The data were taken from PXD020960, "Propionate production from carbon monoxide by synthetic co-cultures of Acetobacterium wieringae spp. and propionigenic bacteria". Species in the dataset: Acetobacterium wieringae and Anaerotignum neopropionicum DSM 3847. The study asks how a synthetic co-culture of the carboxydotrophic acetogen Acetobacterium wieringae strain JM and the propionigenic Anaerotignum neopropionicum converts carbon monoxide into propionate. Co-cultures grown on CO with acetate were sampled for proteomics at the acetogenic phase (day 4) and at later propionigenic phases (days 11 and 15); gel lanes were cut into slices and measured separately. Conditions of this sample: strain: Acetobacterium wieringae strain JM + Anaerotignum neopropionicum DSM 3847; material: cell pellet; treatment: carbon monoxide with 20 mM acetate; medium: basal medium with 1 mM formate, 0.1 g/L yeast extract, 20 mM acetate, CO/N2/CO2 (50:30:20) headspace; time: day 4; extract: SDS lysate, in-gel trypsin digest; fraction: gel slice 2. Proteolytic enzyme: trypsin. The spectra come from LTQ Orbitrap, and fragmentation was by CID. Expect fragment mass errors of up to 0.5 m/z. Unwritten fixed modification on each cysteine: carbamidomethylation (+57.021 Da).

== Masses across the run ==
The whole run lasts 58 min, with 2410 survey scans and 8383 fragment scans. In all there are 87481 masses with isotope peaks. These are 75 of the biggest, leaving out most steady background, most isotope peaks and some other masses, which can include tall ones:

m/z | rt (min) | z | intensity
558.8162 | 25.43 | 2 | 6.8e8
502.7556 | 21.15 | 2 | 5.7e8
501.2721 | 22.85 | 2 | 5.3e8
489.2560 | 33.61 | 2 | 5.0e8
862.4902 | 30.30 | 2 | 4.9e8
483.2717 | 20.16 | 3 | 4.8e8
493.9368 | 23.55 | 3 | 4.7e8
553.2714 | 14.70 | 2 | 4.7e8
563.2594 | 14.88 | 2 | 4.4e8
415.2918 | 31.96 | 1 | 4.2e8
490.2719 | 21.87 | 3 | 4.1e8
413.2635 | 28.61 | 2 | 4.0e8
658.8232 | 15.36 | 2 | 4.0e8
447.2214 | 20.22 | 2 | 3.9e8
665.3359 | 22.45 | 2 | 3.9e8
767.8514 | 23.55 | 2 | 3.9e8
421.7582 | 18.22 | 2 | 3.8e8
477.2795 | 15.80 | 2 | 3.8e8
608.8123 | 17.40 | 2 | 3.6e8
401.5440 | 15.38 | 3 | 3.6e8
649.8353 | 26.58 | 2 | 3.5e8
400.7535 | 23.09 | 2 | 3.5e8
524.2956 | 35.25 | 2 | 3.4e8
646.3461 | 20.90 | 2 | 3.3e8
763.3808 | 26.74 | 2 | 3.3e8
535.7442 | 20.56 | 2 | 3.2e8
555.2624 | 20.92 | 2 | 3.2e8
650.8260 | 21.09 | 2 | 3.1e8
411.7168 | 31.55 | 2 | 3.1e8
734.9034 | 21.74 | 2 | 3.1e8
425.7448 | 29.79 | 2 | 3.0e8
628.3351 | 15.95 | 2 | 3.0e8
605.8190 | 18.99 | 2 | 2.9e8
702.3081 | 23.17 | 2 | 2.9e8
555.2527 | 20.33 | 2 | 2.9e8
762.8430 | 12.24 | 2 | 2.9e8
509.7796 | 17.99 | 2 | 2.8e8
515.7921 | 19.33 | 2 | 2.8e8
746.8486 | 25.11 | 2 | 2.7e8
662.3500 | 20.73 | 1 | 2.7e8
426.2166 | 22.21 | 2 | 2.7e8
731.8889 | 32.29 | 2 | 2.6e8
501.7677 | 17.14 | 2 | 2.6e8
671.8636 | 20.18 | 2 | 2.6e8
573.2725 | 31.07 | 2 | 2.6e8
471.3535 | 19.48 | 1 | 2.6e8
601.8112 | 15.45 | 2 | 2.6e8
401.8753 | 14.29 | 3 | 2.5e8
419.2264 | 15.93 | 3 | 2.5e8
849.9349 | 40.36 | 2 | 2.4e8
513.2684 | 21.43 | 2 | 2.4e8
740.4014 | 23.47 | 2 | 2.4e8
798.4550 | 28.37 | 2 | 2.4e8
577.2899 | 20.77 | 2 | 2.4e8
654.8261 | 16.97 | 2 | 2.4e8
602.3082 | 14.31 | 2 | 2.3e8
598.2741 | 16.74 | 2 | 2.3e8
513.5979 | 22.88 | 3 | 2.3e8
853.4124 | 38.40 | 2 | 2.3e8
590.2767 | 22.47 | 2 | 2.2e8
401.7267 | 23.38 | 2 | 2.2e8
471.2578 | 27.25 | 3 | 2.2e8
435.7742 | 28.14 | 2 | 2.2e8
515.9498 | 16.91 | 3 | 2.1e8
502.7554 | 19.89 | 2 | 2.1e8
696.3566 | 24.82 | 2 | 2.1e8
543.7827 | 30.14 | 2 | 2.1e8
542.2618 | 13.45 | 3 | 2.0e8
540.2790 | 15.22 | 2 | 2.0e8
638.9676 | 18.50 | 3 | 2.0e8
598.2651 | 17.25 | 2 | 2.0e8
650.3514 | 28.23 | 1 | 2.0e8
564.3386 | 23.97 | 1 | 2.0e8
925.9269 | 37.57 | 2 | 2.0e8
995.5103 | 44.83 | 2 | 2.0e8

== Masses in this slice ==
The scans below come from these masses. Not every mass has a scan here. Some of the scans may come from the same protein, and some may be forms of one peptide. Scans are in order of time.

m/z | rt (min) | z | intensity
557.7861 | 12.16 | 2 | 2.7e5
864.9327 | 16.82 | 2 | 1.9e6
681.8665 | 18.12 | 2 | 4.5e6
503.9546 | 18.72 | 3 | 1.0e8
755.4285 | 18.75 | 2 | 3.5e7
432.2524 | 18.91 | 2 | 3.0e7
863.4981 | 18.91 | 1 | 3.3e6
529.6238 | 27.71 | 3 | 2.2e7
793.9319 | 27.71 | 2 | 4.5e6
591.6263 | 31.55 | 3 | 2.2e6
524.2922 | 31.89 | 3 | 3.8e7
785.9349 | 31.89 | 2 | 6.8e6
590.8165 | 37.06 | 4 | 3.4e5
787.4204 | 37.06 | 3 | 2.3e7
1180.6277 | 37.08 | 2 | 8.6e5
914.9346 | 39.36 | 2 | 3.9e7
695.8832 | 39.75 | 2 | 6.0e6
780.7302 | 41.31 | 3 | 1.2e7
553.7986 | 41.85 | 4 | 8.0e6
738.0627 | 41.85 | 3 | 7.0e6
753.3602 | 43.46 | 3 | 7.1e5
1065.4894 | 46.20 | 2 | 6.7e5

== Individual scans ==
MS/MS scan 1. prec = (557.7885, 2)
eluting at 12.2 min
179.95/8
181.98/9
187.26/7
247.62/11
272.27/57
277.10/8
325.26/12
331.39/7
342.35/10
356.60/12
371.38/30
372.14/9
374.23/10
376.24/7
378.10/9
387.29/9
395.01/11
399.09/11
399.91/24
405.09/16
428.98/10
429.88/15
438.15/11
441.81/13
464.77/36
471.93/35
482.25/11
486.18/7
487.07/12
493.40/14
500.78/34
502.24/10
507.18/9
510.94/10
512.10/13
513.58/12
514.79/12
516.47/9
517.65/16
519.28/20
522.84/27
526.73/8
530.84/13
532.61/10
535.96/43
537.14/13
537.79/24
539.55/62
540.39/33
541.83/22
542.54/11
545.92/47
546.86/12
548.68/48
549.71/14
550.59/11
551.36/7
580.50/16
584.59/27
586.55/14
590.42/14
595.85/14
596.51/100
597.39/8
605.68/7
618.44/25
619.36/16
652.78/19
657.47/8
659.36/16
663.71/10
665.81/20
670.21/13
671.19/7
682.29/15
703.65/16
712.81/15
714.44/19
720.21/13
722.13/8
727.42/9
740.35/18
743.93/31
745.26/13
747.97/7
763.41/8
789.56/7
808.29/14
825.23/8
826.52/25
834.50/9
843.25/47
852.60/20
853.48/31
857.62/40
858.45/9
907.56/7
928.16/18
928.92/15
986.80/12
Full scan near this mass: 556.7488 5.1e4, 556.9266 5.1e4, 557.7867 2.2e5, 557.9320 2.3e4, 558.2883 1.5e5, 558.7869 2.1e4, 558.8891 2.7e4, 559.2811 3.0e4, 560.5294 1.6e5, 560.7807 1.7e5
Ions assigned:
272.27 → y2 +PR
371.38 → y3 +V
596.51 → y6 +PGA
857.62 → y8 +NM(ox)
464.77 → y9++ +A
187.26 → b2 +SV
519.28 → b5 +ANM(ox)
843.25 → b9
502.24 → b5-NH3
727.42 → b8-NH3
826.52 → b9-NH3
548.68 → p-H2O++
597.39 → y6 M+1
858.45 → y8 M+1
Top candidate: SVANM(ox)PGAVPR
Match confidence: high
Source protein: Alanine dehydrogenase (ald2, A0A1F2PJZ7)

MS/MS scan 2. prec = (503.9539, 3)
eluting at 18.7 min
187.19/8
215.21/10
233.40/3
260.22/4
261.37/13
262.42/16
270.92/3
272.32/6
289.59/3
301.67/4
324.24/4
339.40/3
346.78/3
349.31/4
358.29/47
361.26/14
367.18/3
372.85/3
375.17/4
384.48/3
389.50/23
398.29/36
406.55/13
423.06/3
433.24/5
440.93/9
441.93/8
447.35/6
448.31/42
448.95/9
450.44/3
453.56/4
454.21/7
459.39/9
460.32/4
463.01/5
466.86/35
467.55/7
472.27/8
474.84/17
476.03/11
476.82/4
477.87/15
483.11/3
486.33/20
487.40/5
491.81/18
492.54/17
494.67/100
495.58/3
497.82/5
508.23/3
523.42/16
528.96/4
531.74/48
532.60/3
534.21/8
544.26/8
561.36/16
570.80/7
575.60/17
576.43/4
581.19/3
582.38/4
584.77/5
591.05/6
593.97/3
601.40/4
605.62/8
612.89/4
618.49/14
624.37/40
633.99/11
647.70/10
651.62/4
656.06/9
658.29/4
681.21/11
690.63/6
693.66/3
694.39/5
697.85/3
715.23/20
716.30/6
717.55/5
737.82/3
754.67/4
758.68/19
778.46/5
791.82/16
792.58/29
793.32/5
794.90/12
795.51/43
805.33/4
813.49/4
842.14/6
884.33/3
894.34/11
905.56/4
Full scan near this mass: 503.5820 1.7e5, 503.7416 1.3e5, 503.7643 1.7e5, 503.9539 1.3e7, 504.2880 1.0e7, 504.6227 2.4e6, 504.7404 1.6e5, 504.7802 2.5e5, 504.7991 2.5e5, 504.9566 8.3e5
Ions assigned:
361.26 → y3 +VSR
448.31 → y4 +S
561.36 → y5 +I
618.49 → y6 +G
358.29 → y7++ +P
582.38 → b6
795.51 → b8 +VN
398.29 → b8++
531.74 → b11++ +PGI
575.60 → b12++ +S
601.40 → y6-NH3
389.50 → b8-H2O++
Top candidate: SGIRPAVNPGISVSR
Match confidence: high
Source protein: ATP synthase subunit alpha (atpA_2, A0A1F2PFK5)

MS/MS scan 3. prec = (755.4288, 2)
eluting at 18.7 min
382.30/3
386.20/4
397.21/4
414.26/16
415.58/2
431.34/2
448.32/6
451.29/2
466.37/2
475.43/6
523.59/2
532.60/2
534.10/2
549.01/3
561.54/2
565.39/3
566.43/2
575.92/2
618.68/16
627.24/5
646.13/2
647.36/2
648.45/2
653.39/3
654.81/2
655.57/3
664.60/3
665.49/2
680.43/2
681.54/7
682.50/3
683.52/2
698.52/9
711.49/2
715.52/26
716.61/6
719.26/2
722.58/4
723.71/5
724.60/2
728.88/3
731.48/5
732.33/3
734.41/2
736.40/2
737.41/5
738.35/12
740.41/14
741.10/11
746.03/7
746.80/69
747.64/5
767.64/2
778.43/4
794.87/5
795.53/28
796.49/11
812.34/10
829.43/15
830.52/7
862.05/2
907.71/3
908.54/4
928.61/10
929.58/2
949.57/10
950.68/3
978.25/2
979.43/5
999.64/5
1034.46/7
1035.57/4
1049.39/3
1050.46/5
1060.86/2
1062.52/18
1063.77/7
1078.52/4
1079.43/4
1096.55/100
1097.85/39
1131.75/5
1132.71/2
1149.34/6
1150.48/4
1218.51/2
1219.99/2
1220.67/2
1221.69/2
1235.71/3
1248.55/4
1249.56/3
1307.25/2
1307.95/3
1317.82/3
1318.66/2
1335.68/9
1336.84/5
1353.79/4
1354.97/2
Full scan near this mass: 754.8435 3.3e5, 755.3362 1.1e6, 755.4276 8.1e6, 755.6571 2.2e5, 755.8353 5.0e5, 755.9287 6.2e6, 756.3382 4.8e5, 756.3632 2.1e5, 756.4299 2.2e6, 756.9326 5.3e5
Ions assigned:
448.32 → y4
715.52 → y7 +PGI
829.43 → y8 +N
928.61 → y9 +V
999.64 → y10 +A
1096.55 → y11 +P
414.26 → b4
681.54 → b7 +PAV
795.53 → b8 +N
949.57 → b10 +PG
1062.52 → b11 +I
1335.68 → b14 +SVS
698.52 → y7-NH3
812.34 → y8-NH3
1235.71 → y12-NH3
397.21 → b4-NH3
565.39 → b6-NH3
778.43 → b8-NH3
1131.75 → b12-H2O
1317.82 → b14-H2O
386.20 → a4
746.80 → p-H2O++
682.50 → b7 M+1
716.61 → y7 M+1
796.49 → b8 M+1
830.52 → y8 M+1
929.58 → y9 M+1
950.68 → b10 M+1
1336.84 → b14 M+1
Top candidate: SGIRPAVNPGISVSR
Match confidence: high
Source protein: ATP synthase subunit alpha (atpA_2, A0A1F2PFK5)

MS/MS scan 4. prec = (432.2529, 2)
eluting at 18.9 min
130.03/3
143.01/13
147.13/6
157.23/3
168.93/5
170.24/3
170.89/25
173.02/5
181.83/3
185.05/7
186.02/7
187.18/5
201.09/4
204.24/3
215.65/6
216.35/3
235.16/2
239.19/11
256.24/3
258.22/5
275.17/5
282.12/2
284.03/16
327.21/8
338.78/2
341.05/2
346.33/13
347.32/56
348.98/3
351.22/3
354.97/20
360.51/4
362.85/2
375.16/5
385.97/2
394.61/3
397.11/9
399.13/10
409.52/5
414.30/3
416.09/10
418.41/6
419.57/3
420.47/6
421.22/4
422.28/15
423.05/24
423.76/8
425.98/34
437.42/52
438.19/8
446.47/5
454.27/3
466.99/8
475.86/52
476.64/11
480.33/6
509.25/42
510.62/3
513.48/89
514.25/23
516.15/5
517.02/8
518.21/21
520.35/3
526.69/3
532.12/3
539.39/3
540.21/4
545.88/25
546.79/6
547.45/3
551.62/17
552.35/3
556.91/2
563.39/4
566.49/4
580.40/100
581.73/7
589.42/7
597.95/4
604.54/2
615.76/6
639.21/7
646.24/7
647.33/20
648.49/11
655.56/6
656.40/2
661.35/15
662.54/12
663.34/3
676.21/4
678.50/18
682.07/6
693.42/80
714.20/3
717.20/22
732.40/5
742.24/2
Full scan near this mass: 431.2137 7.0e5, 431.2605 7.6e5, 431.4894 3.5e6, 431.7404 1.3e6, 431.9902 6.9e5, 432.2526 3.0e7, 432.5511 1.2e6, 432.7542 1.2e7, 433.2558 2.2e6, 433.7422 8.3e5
Ions assigned:
147.13 → y1 +K
275.17 → y2 +Q
346.33 → y3 +A
509.25 → y4 +Y
580.40 → y5 +A
693.42 → y6 +I
347.32 → y6++
170.89 → b2 +GL
284.03 → b3 +I
354.97 → b4 +A
518.21 → b5 +Y
717.20 → b7 +AQ
143.01 → a2
423.05 → p-H2O++
Top candidate: GLIAYAQK
Match confidence: high
Source protein: ATP synthase subunit alpha (atpA_2, A0A1F2PFK5)

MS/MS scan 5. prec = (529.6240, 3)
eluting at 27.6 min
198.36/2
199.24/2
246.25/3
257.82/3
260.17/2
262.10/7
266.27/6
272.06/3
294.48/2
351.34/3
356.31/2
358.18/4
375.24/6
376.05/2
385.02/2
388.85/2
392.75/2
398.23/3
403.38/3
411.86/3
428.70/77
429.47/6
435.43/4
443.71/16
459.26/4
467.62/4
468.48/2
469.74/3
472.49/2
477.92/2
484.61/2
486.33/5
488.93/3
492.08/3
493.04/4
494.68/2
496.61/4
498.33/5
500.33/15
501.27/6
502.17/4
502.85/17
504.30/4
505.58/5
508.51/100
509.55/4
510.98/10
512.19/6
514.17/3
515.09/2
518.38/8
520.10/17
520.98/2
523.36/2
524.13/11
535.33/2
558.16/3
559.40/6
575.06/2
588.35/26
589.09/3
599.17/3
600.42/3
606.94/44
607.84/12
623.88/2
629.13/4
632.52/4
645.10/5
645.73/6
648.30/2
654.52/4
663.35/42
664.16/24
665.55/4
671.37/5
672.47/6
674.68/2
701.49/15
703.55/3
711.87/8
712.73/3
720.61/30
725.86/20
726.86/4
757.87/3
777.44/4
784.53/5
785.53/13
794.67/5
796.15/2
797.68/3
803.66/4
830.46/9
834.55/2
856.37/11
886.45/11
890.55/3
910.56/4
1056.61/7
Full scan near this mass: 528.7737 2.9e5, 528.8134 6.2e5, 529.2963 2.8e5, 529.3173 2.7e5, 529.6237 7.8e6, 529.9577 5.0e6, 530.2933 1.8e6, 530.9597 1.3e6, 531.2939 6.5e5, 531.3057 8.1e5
Ions assigned:
260.17 → y2 +IK
588.35 → y5 +SQI
701.49 → y6 +I
830.46 → y7 +E
1056.61 → y9 +PE
606.94 → y10++ +R
663.35 → y11++ +L
720.61 → y12++ +N
262.10 → b2 +M(ox)N
375.24 → b3 +L
886.45 → b7
443.71 → b7++
500.33 → b8++ +I
356.31 → y3-NH3
358.18 → b3-NH3
376.05 → b3 M+1
Top candidate: M(ox)NLRPEEISQIIK
Match confidence: high
Source protein: ATP synthase subunit alpha (atpA_2, A0A1F2PFK5)

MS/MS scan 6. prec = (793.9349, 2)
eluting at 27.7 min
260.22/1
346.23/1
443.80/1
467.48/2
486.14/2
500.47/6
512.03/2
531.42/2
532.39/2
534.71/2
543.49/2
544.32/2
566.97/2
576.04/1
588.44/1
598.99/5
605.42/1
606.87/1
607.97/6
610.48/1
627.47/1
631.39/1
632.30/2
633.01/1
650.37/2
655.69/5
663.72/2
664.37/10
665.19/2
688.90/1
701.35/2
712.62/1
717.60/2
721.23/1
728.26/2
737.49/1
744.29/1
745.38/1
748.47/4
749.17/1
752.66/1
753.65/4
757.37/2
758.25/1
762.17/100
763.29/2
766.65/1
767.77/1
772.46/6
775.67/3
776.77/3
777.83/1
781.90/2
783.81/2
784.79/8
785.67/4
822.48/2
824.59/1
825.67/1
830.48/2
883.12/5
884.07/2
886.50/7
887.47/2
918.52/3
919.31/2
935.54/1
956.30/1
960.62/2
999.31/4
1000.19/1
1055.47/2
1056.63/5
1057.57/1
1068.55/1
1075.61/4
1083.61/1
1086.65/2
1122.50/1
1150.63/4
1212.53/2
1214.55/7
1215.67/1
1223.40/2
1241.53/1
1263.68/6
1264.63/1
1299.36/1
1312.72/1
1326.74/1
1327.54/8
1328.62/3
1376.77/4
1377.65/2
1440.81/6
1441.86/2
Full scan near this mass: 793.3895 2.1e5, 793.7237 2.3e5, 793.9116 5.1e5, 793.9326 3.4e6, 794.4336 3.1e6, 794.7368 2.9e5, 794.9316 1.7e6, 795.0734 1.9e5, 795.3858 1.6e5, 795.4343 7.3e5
The same neutral mass as scan 5, at another charge and at about the same time. Shared peaks include that scan's b7, y6 and y9.
Ions assigned:
701.35 → y6
1056.63 → y9 +PEE
757.37 → b6
886.50 → b7 +E
999.31 → b8 +I
1086.65 → b9 +S
1214.55 → b10 +Q
1327.54 → b11 +I
664.37 → b11++
1440.81 → b12 +I
758.25 → b6 M+1
887.47 → b7 M+1
1000.19 → b8 M+1
1057.57 → y9 M+1
1215.67 → b10 M+1
1328.62 → b11 M+1
1441.86 → b12 M+1
Top candidate: M(ox)NLRPEEISQIIK
Match confidence: high
Source protein: ATP synthase subunit alpha (atpA_2, A0A1F2PFK5)

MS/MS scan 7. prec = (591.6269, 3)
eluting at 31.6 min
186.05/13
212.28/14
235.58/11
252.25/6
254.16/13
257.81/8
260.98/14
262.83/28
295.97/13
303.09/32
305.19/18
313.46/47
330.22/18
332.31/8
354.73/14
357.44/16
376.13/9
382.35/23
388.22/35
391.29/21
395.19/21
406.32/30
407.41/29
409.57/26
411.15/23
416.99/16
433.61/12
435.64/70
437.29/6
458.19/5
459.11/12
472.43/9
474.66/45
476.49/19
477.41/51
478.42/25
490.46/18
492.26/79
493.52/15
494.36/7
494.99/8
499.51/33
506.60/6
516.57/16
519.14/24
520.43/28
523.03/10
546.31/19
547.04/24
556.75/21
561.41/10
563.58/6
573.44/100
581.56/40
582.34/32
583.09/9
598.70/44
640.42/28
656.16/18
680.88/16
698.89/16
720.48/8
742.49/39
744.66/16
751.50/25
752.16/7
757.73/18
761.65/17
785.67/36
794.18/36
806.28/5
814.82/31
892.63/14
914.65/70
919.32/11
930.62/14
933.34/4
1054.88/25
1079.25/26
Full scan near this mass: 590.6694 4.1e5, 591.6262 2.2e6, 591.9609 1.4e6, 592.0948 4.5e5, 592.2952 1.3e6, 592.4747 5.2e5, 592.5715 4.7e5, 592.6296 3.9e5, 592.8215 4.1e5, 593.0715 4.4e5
Ions assigned: no assignments
Top candidate: no reliable match

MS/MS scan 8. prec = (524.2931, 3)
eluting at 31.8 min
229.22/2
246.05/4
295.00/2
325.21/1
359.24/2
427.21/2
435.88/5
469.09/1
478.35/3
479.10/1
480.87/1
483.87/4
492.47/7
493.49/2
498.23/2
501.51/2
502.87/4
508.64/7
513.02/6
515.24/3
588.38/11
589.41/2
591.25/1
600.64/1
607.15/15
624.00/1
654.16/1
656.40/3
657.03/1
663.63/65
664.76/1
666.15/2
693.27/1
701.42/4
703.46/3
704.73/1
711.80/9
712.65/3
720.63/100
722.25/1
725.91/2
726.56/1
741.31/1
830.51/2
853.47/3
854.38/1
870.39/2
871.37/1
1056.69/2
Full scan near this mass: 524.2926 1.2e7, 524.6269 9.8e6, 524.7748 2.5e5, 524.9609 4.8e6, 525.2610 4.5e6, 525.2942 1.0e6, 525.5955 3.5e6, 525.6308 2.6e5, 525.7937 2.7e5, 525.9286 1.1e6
Against scan 5, this peptide measures about 15.99 Da lighter. Recurring here: that scan's y5, y6, y7, y9, y10++, y11++ and y12++. Moved by the same mass, divided by the ion's charge: scan 5's b2 to 246.05, b7 to 870.39, b7++ to 435.88, b8++ to 492.47.
Ions assigned:
588.38 → y5
701.42 → y6 +I
830.51 → y7 +E
1056.69 → y9 +PE
607.15 → y10++ +R
663.63 → y11++ +L
720.63 → y12++ +N
246.05 → b2 +MN
515.24 → b4 +LR
741.31 → b6 +PE
870.39 → b7 +E
435.88 → b7++
492.47 → b8++ +I
656.40 → b11++ +SQI
711.80 → y12-NH3++ or y12-H2O++
589.41 → y5 M+1
871.37 → b7 M+1
Top candidate: MNLRPEEISQIIK
Match confidence: high
Source protein: ATP synthase subunit alpha (atpA_2, A0A1F2PFK5)

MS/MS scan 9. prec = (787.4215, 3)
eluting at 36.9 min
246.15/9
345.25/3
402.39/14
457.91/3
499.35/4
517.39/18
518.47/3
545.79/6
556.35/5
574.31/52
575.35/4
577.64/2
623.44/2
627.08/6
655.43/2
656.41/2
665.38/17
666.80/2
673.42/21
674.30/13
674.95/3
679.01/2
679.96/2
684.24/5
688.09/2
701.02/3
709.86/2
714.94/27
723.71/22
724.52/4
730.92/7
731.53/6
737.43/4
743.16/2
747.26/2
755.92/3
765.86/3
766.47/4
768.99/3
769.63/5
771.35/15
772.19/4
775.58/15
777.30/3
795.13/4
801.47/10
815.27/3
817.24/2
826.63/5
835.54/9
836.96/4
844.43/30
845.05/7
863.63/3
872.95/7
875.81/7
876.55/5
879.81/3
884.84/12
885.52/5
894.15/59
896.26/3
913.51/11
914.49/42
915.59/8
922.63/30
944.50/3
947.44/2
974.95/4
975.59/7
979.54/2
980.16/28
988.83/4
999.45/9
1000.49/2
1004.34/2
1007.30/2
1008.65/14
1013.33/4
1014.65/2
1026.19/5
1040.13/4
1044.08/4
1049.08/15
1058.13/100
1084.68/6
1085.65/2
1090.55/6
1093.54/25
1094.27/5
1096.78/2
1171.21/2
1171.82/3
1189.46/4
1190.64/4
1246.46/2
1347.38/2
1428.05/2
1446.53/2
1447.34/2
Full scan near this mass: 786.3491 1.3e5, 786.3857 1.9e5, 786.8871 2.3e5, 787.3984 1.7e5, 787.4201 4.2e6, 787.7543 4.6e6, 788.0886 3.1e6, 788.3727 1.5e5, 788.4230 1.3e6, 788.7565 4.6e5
Ions assigned:
246.15 → y2 +AR
345.25 → y3 +V
402.39 → y4 +G
517.39 → y5 +D
574.31 → y6 +G
673.42 → y7 +V
801.47 → y8 +Q
914.49 → y9 +I
876.55 → b7
975.59 → b8 +V
1090.55 → b9 +D
545.79 → b9++
723.71 → b13++
844.43 → b15++ +IQ
894.15 → b16++ +V
922.63 → b17++ +G
980.16 → b18++ +D
1008.65 → b19++ +G
1058.13 → b20++ +V
1093.54 → b21++ +A
499.35 → y5-H2O
556.35 → y6-H2O
655.43 → y7-H2O
665.38 → b12-H2O++
714.94 → b13-H2O++
771.35 → b14-H2O++
835.54 → b15-H2O++
1049.08 → b20-H2O++
913.51 → y18++ or b17-H2O++
518.47 → y5 M+1
575.35 → y6 M+1
915.59 → y9 M+1
Top candidate: YQDKLEVVDVGTVIQVGDGVAR
Match confidence: high
Source protein: ATP synthase subunit alpha (atpA_2, A0A1F2PFK5)

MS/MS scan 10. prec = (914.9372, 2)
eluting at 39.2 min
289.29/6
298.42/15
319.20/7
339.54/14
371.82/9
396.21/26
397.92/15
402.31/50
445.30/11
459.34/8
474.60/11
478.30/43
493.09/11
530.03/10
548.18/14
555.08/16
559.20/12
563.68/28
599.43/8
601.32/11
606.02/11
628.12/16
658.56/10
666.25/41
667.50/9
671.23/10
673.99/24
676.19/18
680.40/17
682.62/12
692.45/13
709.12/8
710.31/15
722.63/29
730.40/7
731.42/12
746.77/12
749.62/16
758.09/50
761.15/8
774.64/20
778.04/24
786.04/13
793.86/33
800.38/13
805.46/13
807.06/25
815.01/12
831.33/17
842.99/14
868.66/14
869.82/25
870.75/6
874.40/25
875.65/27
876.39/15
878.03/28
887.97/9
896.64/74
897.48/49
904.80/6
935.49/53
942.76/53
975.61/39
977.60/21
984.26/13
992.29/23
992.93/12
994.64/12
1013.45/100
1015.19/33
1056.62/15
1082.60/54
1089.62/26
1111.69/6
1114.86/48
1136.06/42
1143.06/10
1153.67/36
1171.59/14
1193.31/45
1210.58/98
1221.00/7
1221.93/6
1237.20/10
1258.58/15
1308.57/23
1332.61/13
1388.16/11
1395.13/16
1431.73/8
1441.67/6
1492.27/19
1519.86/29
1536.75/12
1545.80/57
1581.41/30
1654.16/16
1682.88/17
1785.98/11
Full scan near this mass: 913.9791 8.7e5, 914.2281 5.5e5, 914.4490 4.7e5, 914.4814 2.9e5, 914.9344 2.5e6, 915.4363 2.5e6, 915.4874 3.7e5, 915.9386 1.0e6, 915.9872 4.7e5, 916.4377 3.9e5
Ions assigned:
319.20 → y3 +ATK
676.19 → y6 +LDE
935.49 → y9 +GSD
1082.60 → y10 +F
1210.58 → y11 +Q
606.02 → y11++
793.86 → y15++
548.18 → b5
1153.67 → b11
1682.88 → b16
459.34 → y9-H2O++
601.32 → b6-H2O
730.40 → b7-NH3
876.39 → b8-H2O
Top candidate: ELASFAQFGSDLDEATK
Match confidence: high
Source protein: ATP synthase subunit alpha (atpA_2, A0A1F2PFK5)

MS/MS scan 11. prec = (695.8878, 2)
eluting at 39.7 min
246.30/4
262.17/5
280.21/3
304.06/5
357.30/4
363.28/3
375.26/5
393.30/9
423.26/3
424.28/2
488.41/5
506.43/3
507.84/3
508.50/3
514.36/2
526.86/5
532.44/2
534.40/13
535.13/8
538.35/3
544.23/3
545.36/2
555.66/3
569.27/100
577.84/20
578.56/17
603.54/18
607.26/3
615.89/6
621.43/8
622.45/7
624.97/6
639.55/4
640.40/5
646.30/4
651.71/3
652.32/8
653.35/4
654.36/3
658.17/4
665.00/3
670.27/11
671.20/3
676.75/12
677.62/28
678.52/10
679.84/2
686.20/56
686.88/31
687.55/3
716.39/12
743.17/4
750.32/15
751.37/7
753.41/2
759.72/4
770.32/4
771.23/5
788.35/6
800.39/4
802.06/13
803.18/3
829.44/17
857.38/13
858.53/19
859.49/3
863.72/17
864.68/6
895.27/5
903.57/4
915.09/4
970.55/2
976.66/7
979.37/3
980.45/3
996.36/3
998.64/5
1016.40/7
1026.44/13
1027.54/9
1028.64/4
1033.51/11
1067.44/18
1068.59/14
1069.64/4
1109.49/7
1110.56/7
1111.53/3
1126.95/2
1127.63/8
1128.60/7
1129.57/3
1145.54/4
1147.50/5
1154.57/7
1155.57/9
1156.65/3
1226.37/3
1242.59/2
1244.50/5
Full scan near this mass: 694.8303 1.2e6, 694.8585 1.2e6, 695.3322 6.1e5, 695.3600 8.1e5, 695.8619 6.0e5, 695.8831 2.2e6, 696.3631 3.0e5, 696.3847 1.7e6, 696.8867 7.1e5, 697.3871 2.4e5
Ions assigned:
375.26 → y3 +EVK
488.41 → y4 +I
603.54 → y5 +D
716.39 → y6 +L
829.44 → y7 +L
976.66 → y8 +F
1033.51 → y9 +G
1147.50 → y10 +N
788.35 → b8
1145.54 → b11 +DIE
1244.50 → b12 +V
544.23 → b6-H2O
770.32 → b8-H2O
1127.63 → b11-H2O
686.88 → p-H2O++
Top candidate: AATNGFLLDIEVK
Match confidence: high
Source protein: ATP synthase subunit alpha (atpA_2, A0A1F2PFK5)

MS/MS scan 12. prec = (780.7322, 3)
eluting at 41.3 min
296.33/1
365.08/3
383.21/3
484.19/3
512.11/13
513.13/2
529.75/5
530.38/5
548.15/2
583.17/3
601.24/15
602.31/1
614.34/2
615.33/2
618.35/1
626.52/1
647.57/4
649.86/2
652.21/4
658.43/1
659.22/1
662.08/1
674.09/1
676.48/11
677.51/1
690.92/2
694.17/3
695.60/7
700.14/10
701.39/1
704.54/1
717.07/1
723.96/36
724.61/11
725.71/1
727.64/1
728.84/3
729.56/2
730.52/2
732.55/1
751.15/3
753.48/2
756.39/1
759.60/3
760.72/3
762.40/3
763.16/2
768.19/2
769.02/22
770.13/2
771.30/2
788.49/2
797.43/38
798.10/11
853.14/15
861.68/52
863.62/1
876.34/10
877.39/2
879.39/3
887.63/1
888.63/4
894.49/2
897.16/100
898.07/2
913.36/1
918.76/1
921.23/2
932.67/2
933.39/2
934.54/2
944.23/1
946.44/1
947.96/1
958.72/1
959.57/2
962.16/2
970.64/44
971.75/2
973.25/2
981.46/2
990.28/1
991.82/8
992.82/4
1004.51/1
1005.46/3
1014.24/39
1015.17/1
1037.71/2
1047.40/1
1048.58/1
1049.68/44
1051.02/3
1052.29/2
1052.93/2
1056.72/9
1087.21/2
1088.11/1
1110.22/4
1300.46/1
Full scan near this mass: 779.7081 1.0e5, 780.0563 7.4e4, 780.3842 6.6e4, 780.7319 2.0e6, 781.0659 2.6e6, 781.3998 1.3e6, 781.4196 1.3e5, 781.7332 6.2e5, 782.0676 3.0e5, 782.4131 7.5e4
Ions assigned:
759.60 → y7
695.60 → y13++
723.96 → y14++ +G
797.43 → y15++ +F
861.68 → y16++ +Q
897.16 → y17++ +A
970.64 → y18++ +F
647.57 → y18+++
1014.24 → y19++ +S
676.48 → y19+++
1049.68 → y20++ +A
700.14 → y20+++
1056.72 → y10-H2O
383.21 → b4-H2O
601.24 → b6-H2O
876.34 → b8-H2O
602.31 → b6-H2O M+1
Top candidate: ELASFAQFGSDLDEATKAQLAK
Match confidence: high
Source protein: ATP synthase subunit alpha (atpA_2, A0A1F2PFK5)

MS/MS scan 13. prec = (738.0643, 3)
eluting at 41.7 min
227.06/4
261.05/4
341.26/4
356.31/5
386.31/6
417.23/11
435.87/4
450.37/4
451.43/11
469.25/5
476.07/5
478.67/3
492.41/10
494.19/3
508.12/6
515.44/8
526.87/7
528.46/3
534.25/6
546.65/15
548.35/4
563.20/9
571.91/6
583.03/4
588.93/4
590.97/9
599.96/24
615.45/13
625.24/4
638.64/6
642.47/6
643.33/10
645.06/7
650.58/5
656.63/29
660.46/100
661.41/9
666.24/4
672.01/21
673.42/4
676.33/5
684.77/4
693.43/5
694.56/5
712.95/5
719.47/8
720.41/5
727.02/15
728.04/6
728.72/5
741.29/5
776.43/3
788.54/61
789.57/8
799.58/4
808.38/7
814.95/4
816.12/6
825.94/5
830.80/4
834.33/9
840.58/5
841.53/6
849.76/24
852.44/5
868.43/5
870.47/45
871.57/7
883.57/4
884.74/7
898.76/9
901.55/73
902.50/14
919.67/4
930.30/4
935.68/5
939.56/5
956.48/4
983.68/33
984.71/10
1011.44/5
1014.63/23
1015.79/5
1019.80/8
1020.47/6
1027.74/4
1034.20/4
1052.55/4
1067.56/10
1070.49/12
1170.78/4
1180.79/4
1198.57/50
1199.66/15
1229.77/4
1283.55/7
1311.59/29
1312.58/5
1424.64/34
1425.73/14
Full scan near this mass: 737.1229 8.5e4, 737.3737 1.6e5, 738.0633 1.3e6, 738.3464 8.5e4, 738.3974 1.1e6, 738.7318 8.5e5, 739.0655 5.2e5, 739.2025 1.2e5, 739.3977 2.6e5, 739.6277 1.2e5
Against scan 8, the neutral mass is about 641.31 Da heavier. The peaks in common include that scan's b4, b6, b7 and b8++. Moved by the same mass: scan 8's y5 to 1229.77 (y10 here).
Ions assigned:
417.23 → y3 +IER
660.46 → y5 +NE
788.54 → y6 +K
901.55 → y7 +I
451.43 → y7++
1014.63 → y8 +I
571.91 → y9++ +Q
1229.77 → y10 +S
615.45 → y10++
672.01 → y11++ +I
849.76 → y14++ +PEE
515.44 → b4
741.29 → b6 +PE
870.47 → b7 +E
983.68 → b8 +I
492.41 → b8++
1070.49 → b9 +S
1198.57 → b10 +Q
599.96 → b10++
1311.59 → b11 +I
1424.64 → b12 +I
712.95 → b12++
834.33 → b14++ +KN
898.76 → b15++ +E
1019.80 → b17++ +IE
643.33 → y5-NH3
883.57 → y7-H2O
341.26 → b3-H2O
852.44 → b7-H2O
590.97 → b10-H2O++
656.63 → b11++ or y16+++
661.41 → y5 M+1
789.57 → y6 M+1
871.57 → b7 M+1
902.50 → y7 M+1
984.71 → b8 M+1
1015.79 → y8 M+1
1199.66 → b10 M+1
1312.58 → b11 M+1
1425.73 → b12 M+1
Top candidate: MNLRPEEISQIIKNEIER
Match confidence: high
Source protein: ATP synthase subunit alpha (atpA_2, A0A1F2PFK5)

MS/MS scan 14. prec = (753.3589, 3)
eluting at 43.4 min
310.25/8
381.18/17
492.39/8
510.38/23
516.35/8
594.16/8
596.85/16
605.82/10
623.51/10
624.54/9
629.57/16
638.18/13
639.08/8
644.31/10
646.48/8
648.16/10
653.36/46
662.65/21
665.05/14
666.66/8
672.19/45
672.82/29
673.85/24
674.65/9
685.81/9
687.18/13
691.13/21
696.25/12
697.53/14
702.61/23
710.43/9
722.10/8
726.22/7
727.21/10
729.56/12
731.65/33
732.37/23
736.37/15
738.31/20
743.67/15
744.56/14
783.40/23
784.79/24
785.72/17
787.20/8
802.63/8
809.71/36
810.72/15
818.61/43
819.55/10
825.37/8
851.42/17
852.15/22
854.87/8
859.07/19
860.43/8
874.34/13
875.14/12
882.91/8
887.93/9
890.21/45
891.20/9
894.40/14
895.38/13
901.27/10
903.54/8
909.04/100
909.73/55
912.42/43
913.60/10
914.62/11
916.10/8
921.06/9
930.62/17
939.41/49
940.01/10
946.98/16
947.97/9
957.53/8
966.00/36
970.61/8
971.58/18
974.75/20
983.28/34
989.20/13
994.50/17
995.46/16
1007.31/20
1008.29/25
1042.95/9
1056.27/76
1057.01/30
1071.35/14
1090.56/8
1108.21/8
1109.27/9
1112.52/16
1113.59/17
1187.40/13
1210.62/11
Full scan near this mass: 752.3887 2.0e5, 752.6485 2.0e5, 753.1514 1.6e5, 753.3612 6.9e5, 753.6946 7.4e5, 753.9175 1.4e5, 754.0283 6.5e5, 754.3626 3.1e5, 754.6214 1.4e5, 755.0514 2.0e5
Ions assigned:
310.25 → y2 +YK
381.18 → y3 +A
510.38 → y4 +E
623.51 → y5 +I
783.40 → y6 +C
912.42 → y7 +E
983.28 → y8 +A
1187.40 → y10 +GF
738.31 → b15++
818.61 → b16++ +C
939.41 → b18++ +IE
1056.27 → b20++ +AY
1112.52 → y9-H2O
970.61 → y18-H2O++
966.00 → b19-H2O++
894.40 → y16++ or y7-H2O
913.60 → y7 M+1
Top candidate: GKDGLSDEVVAGFAECIEAYK
Match confidence: high
Source protein: ATP synthase subunit alpha (atpA_2, A0A1F2PFK5)

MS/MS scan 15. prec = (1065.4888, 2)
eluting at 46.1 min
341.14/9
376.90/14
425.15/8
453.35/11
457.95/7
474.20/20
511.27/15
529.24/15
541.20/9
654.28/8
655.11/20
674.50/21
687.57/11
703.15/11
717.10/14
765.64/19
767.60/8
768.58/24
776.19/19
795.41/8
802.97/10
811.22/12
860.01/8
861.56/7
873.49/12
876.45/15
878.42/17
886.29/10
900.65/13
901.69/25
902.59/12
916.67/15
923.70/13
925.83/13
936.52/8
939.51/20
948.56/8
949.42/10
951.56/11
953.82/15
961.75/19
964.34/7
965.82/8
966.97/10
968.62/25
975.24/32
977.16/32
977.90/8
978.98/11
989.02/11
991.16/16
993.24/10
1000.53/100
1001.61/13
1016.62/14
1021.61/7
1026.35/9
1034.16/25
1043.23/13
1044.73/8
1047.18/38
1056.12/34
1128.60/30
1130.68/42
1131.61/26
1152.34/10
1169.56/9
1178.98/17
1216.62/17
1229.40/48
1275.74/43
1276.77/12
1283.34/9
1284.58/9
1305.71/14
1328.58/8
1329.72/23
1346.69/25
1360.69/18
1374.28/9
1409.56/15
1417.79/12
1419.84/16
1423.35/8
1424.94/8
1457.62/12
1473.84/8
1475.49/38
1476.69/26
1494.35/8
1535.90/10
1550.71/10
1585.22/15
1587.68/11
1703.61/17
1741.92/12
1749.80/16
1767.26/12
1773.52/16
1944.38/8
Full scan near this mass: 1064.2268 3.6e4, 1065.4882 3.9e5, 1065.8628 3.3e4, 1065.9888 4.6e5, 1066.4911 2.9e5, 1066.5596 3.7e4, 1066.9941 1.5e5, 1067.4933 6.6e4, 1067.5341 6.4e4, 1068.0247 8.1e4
Ions assigned:
1130.68 → y10
1229.40 → y11 +V
1328.58 → y12 +V
1457.62 → y13 +E
901.69 → b9
1000.53 → b10 +V
1128.60 → b12 +AG
1275.74 → b13 +F
1346.69 → b14 +A
1475.49 → b15 +E
975.24 → b19++
341.14 → b4-NH3
453.35 → b5-H2O
541.20 → b6-NH3
1329.72 → b14-NH3
873.49 → a9
1056.12 → p-H2O++
902.59 → b9 M+1
1001.61 → b10 M+1
1131.61 → y10 M+1
1276.77 → b13 M+1
Top candidate: GKDGLSDEVVAGFAECIEAY
Match confidence: high
Source protein: ATP synthase subunit alpha (atpA_2, A0A1F2PFK5)

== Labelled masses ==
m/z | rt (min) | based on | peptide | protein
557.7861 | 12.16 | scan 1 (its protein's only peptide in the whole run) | SVANM(ox)PGAVPR | ald2 (rests on one peptide)
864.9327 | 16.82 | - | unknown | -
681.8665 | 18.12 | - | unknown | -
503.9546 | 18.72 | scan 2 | SGIRPAVNPGISVSR | ATP synthase subunit alpha (A0A1F2PFK5)
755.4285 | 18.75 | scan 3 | SGIRPAVNPGISVSR | ATP synthase subunit alpha (A0A1F2PFK5)
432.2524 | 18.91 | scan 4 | GLIAYAQK | ATP synthase subunit alpha (A0A1F2PFK5)
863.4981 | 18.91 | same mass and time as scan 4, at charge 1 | GLIAYAQK | ATP synthase subunit alpha (A0A1F2PFK5)
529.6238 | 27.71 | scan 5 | M(ox)NLRPEEISQIIK | ATP synthase subunit alpha (A0A1F2PFK5)
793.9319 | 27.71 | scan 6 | M(ox)NLRPEEISQIIK | ATP synthase subunit alpha (A0A1F2PFK5)
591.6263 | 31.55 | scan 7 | unknown | -
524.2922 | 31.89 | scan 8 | MNLRPEEISQIIK | ATP synthase subunit alpha (A0A1F2PFK5)
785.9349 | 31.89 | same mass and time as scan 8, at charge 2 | MNLRPEEISQIIK | ATP synthase subunit alpha (A0A1F2PFK5)
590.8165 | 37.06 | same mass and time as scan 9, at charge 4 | YQDKLEVVDVGTVIQVGDGVAR | ATP synthase subunit alpha (A0A1F2PFK5)
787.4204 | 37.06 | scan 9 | YQDKLEVVDVGTVIQVGDGVAR | ATP synthase subunit alpha (A0A1F2PFK5)
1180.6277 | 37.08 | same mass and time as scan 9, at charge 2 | YQDKLEVVDVGTVIQVGDGVAR | ATP synthase subunit alpha (A0A1F2PFK5)
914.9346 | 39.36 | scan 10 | ELASFAQFGSDLDEATK | ATP synthase subunit alpha (A0A1F2PFK5)
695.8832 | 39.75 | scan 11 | AATNGFLLDIEVK | ATP synthase subunit alpha (A0A1F2PFK5)
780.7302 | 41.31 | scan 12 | ELASFAQFGSDLDEATKAQLAK | ATP synthase subunit alpha (A0A1F2PFK5)
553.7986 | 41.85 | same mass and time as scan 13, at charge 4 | MNLRPEEISQIIKNEIER | ATP synthase subunit alpha (A0A1F2PFK5)
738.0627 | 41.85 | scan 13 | MNLRPEEISQIIKNEIER | ATP synthase subunit alpha (A0A1F2PFK5)
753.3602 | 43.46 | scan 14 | GKDGLSDEVVAGFAECIEAYK | ATP synthase subunit alpha (A0A1F2PFK5)
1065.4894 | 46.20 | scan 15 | GKDGLSDEVVAGFAECIEAY | ATP synthase subunit alpha (A0A1F2PFK5)

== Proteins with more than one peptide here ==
- Scans 2, 3, 4, 5, 6, 8, 9, 10, 11, 12, 13, 14 and 15: 10 peptides of ATP synthase subunit alpha (atpA_2, A0A1F2PFK5). These scans cover residues 1-40, 349-363, 389-410, 437-449, 457-464 and 475-495 of its 502 residues.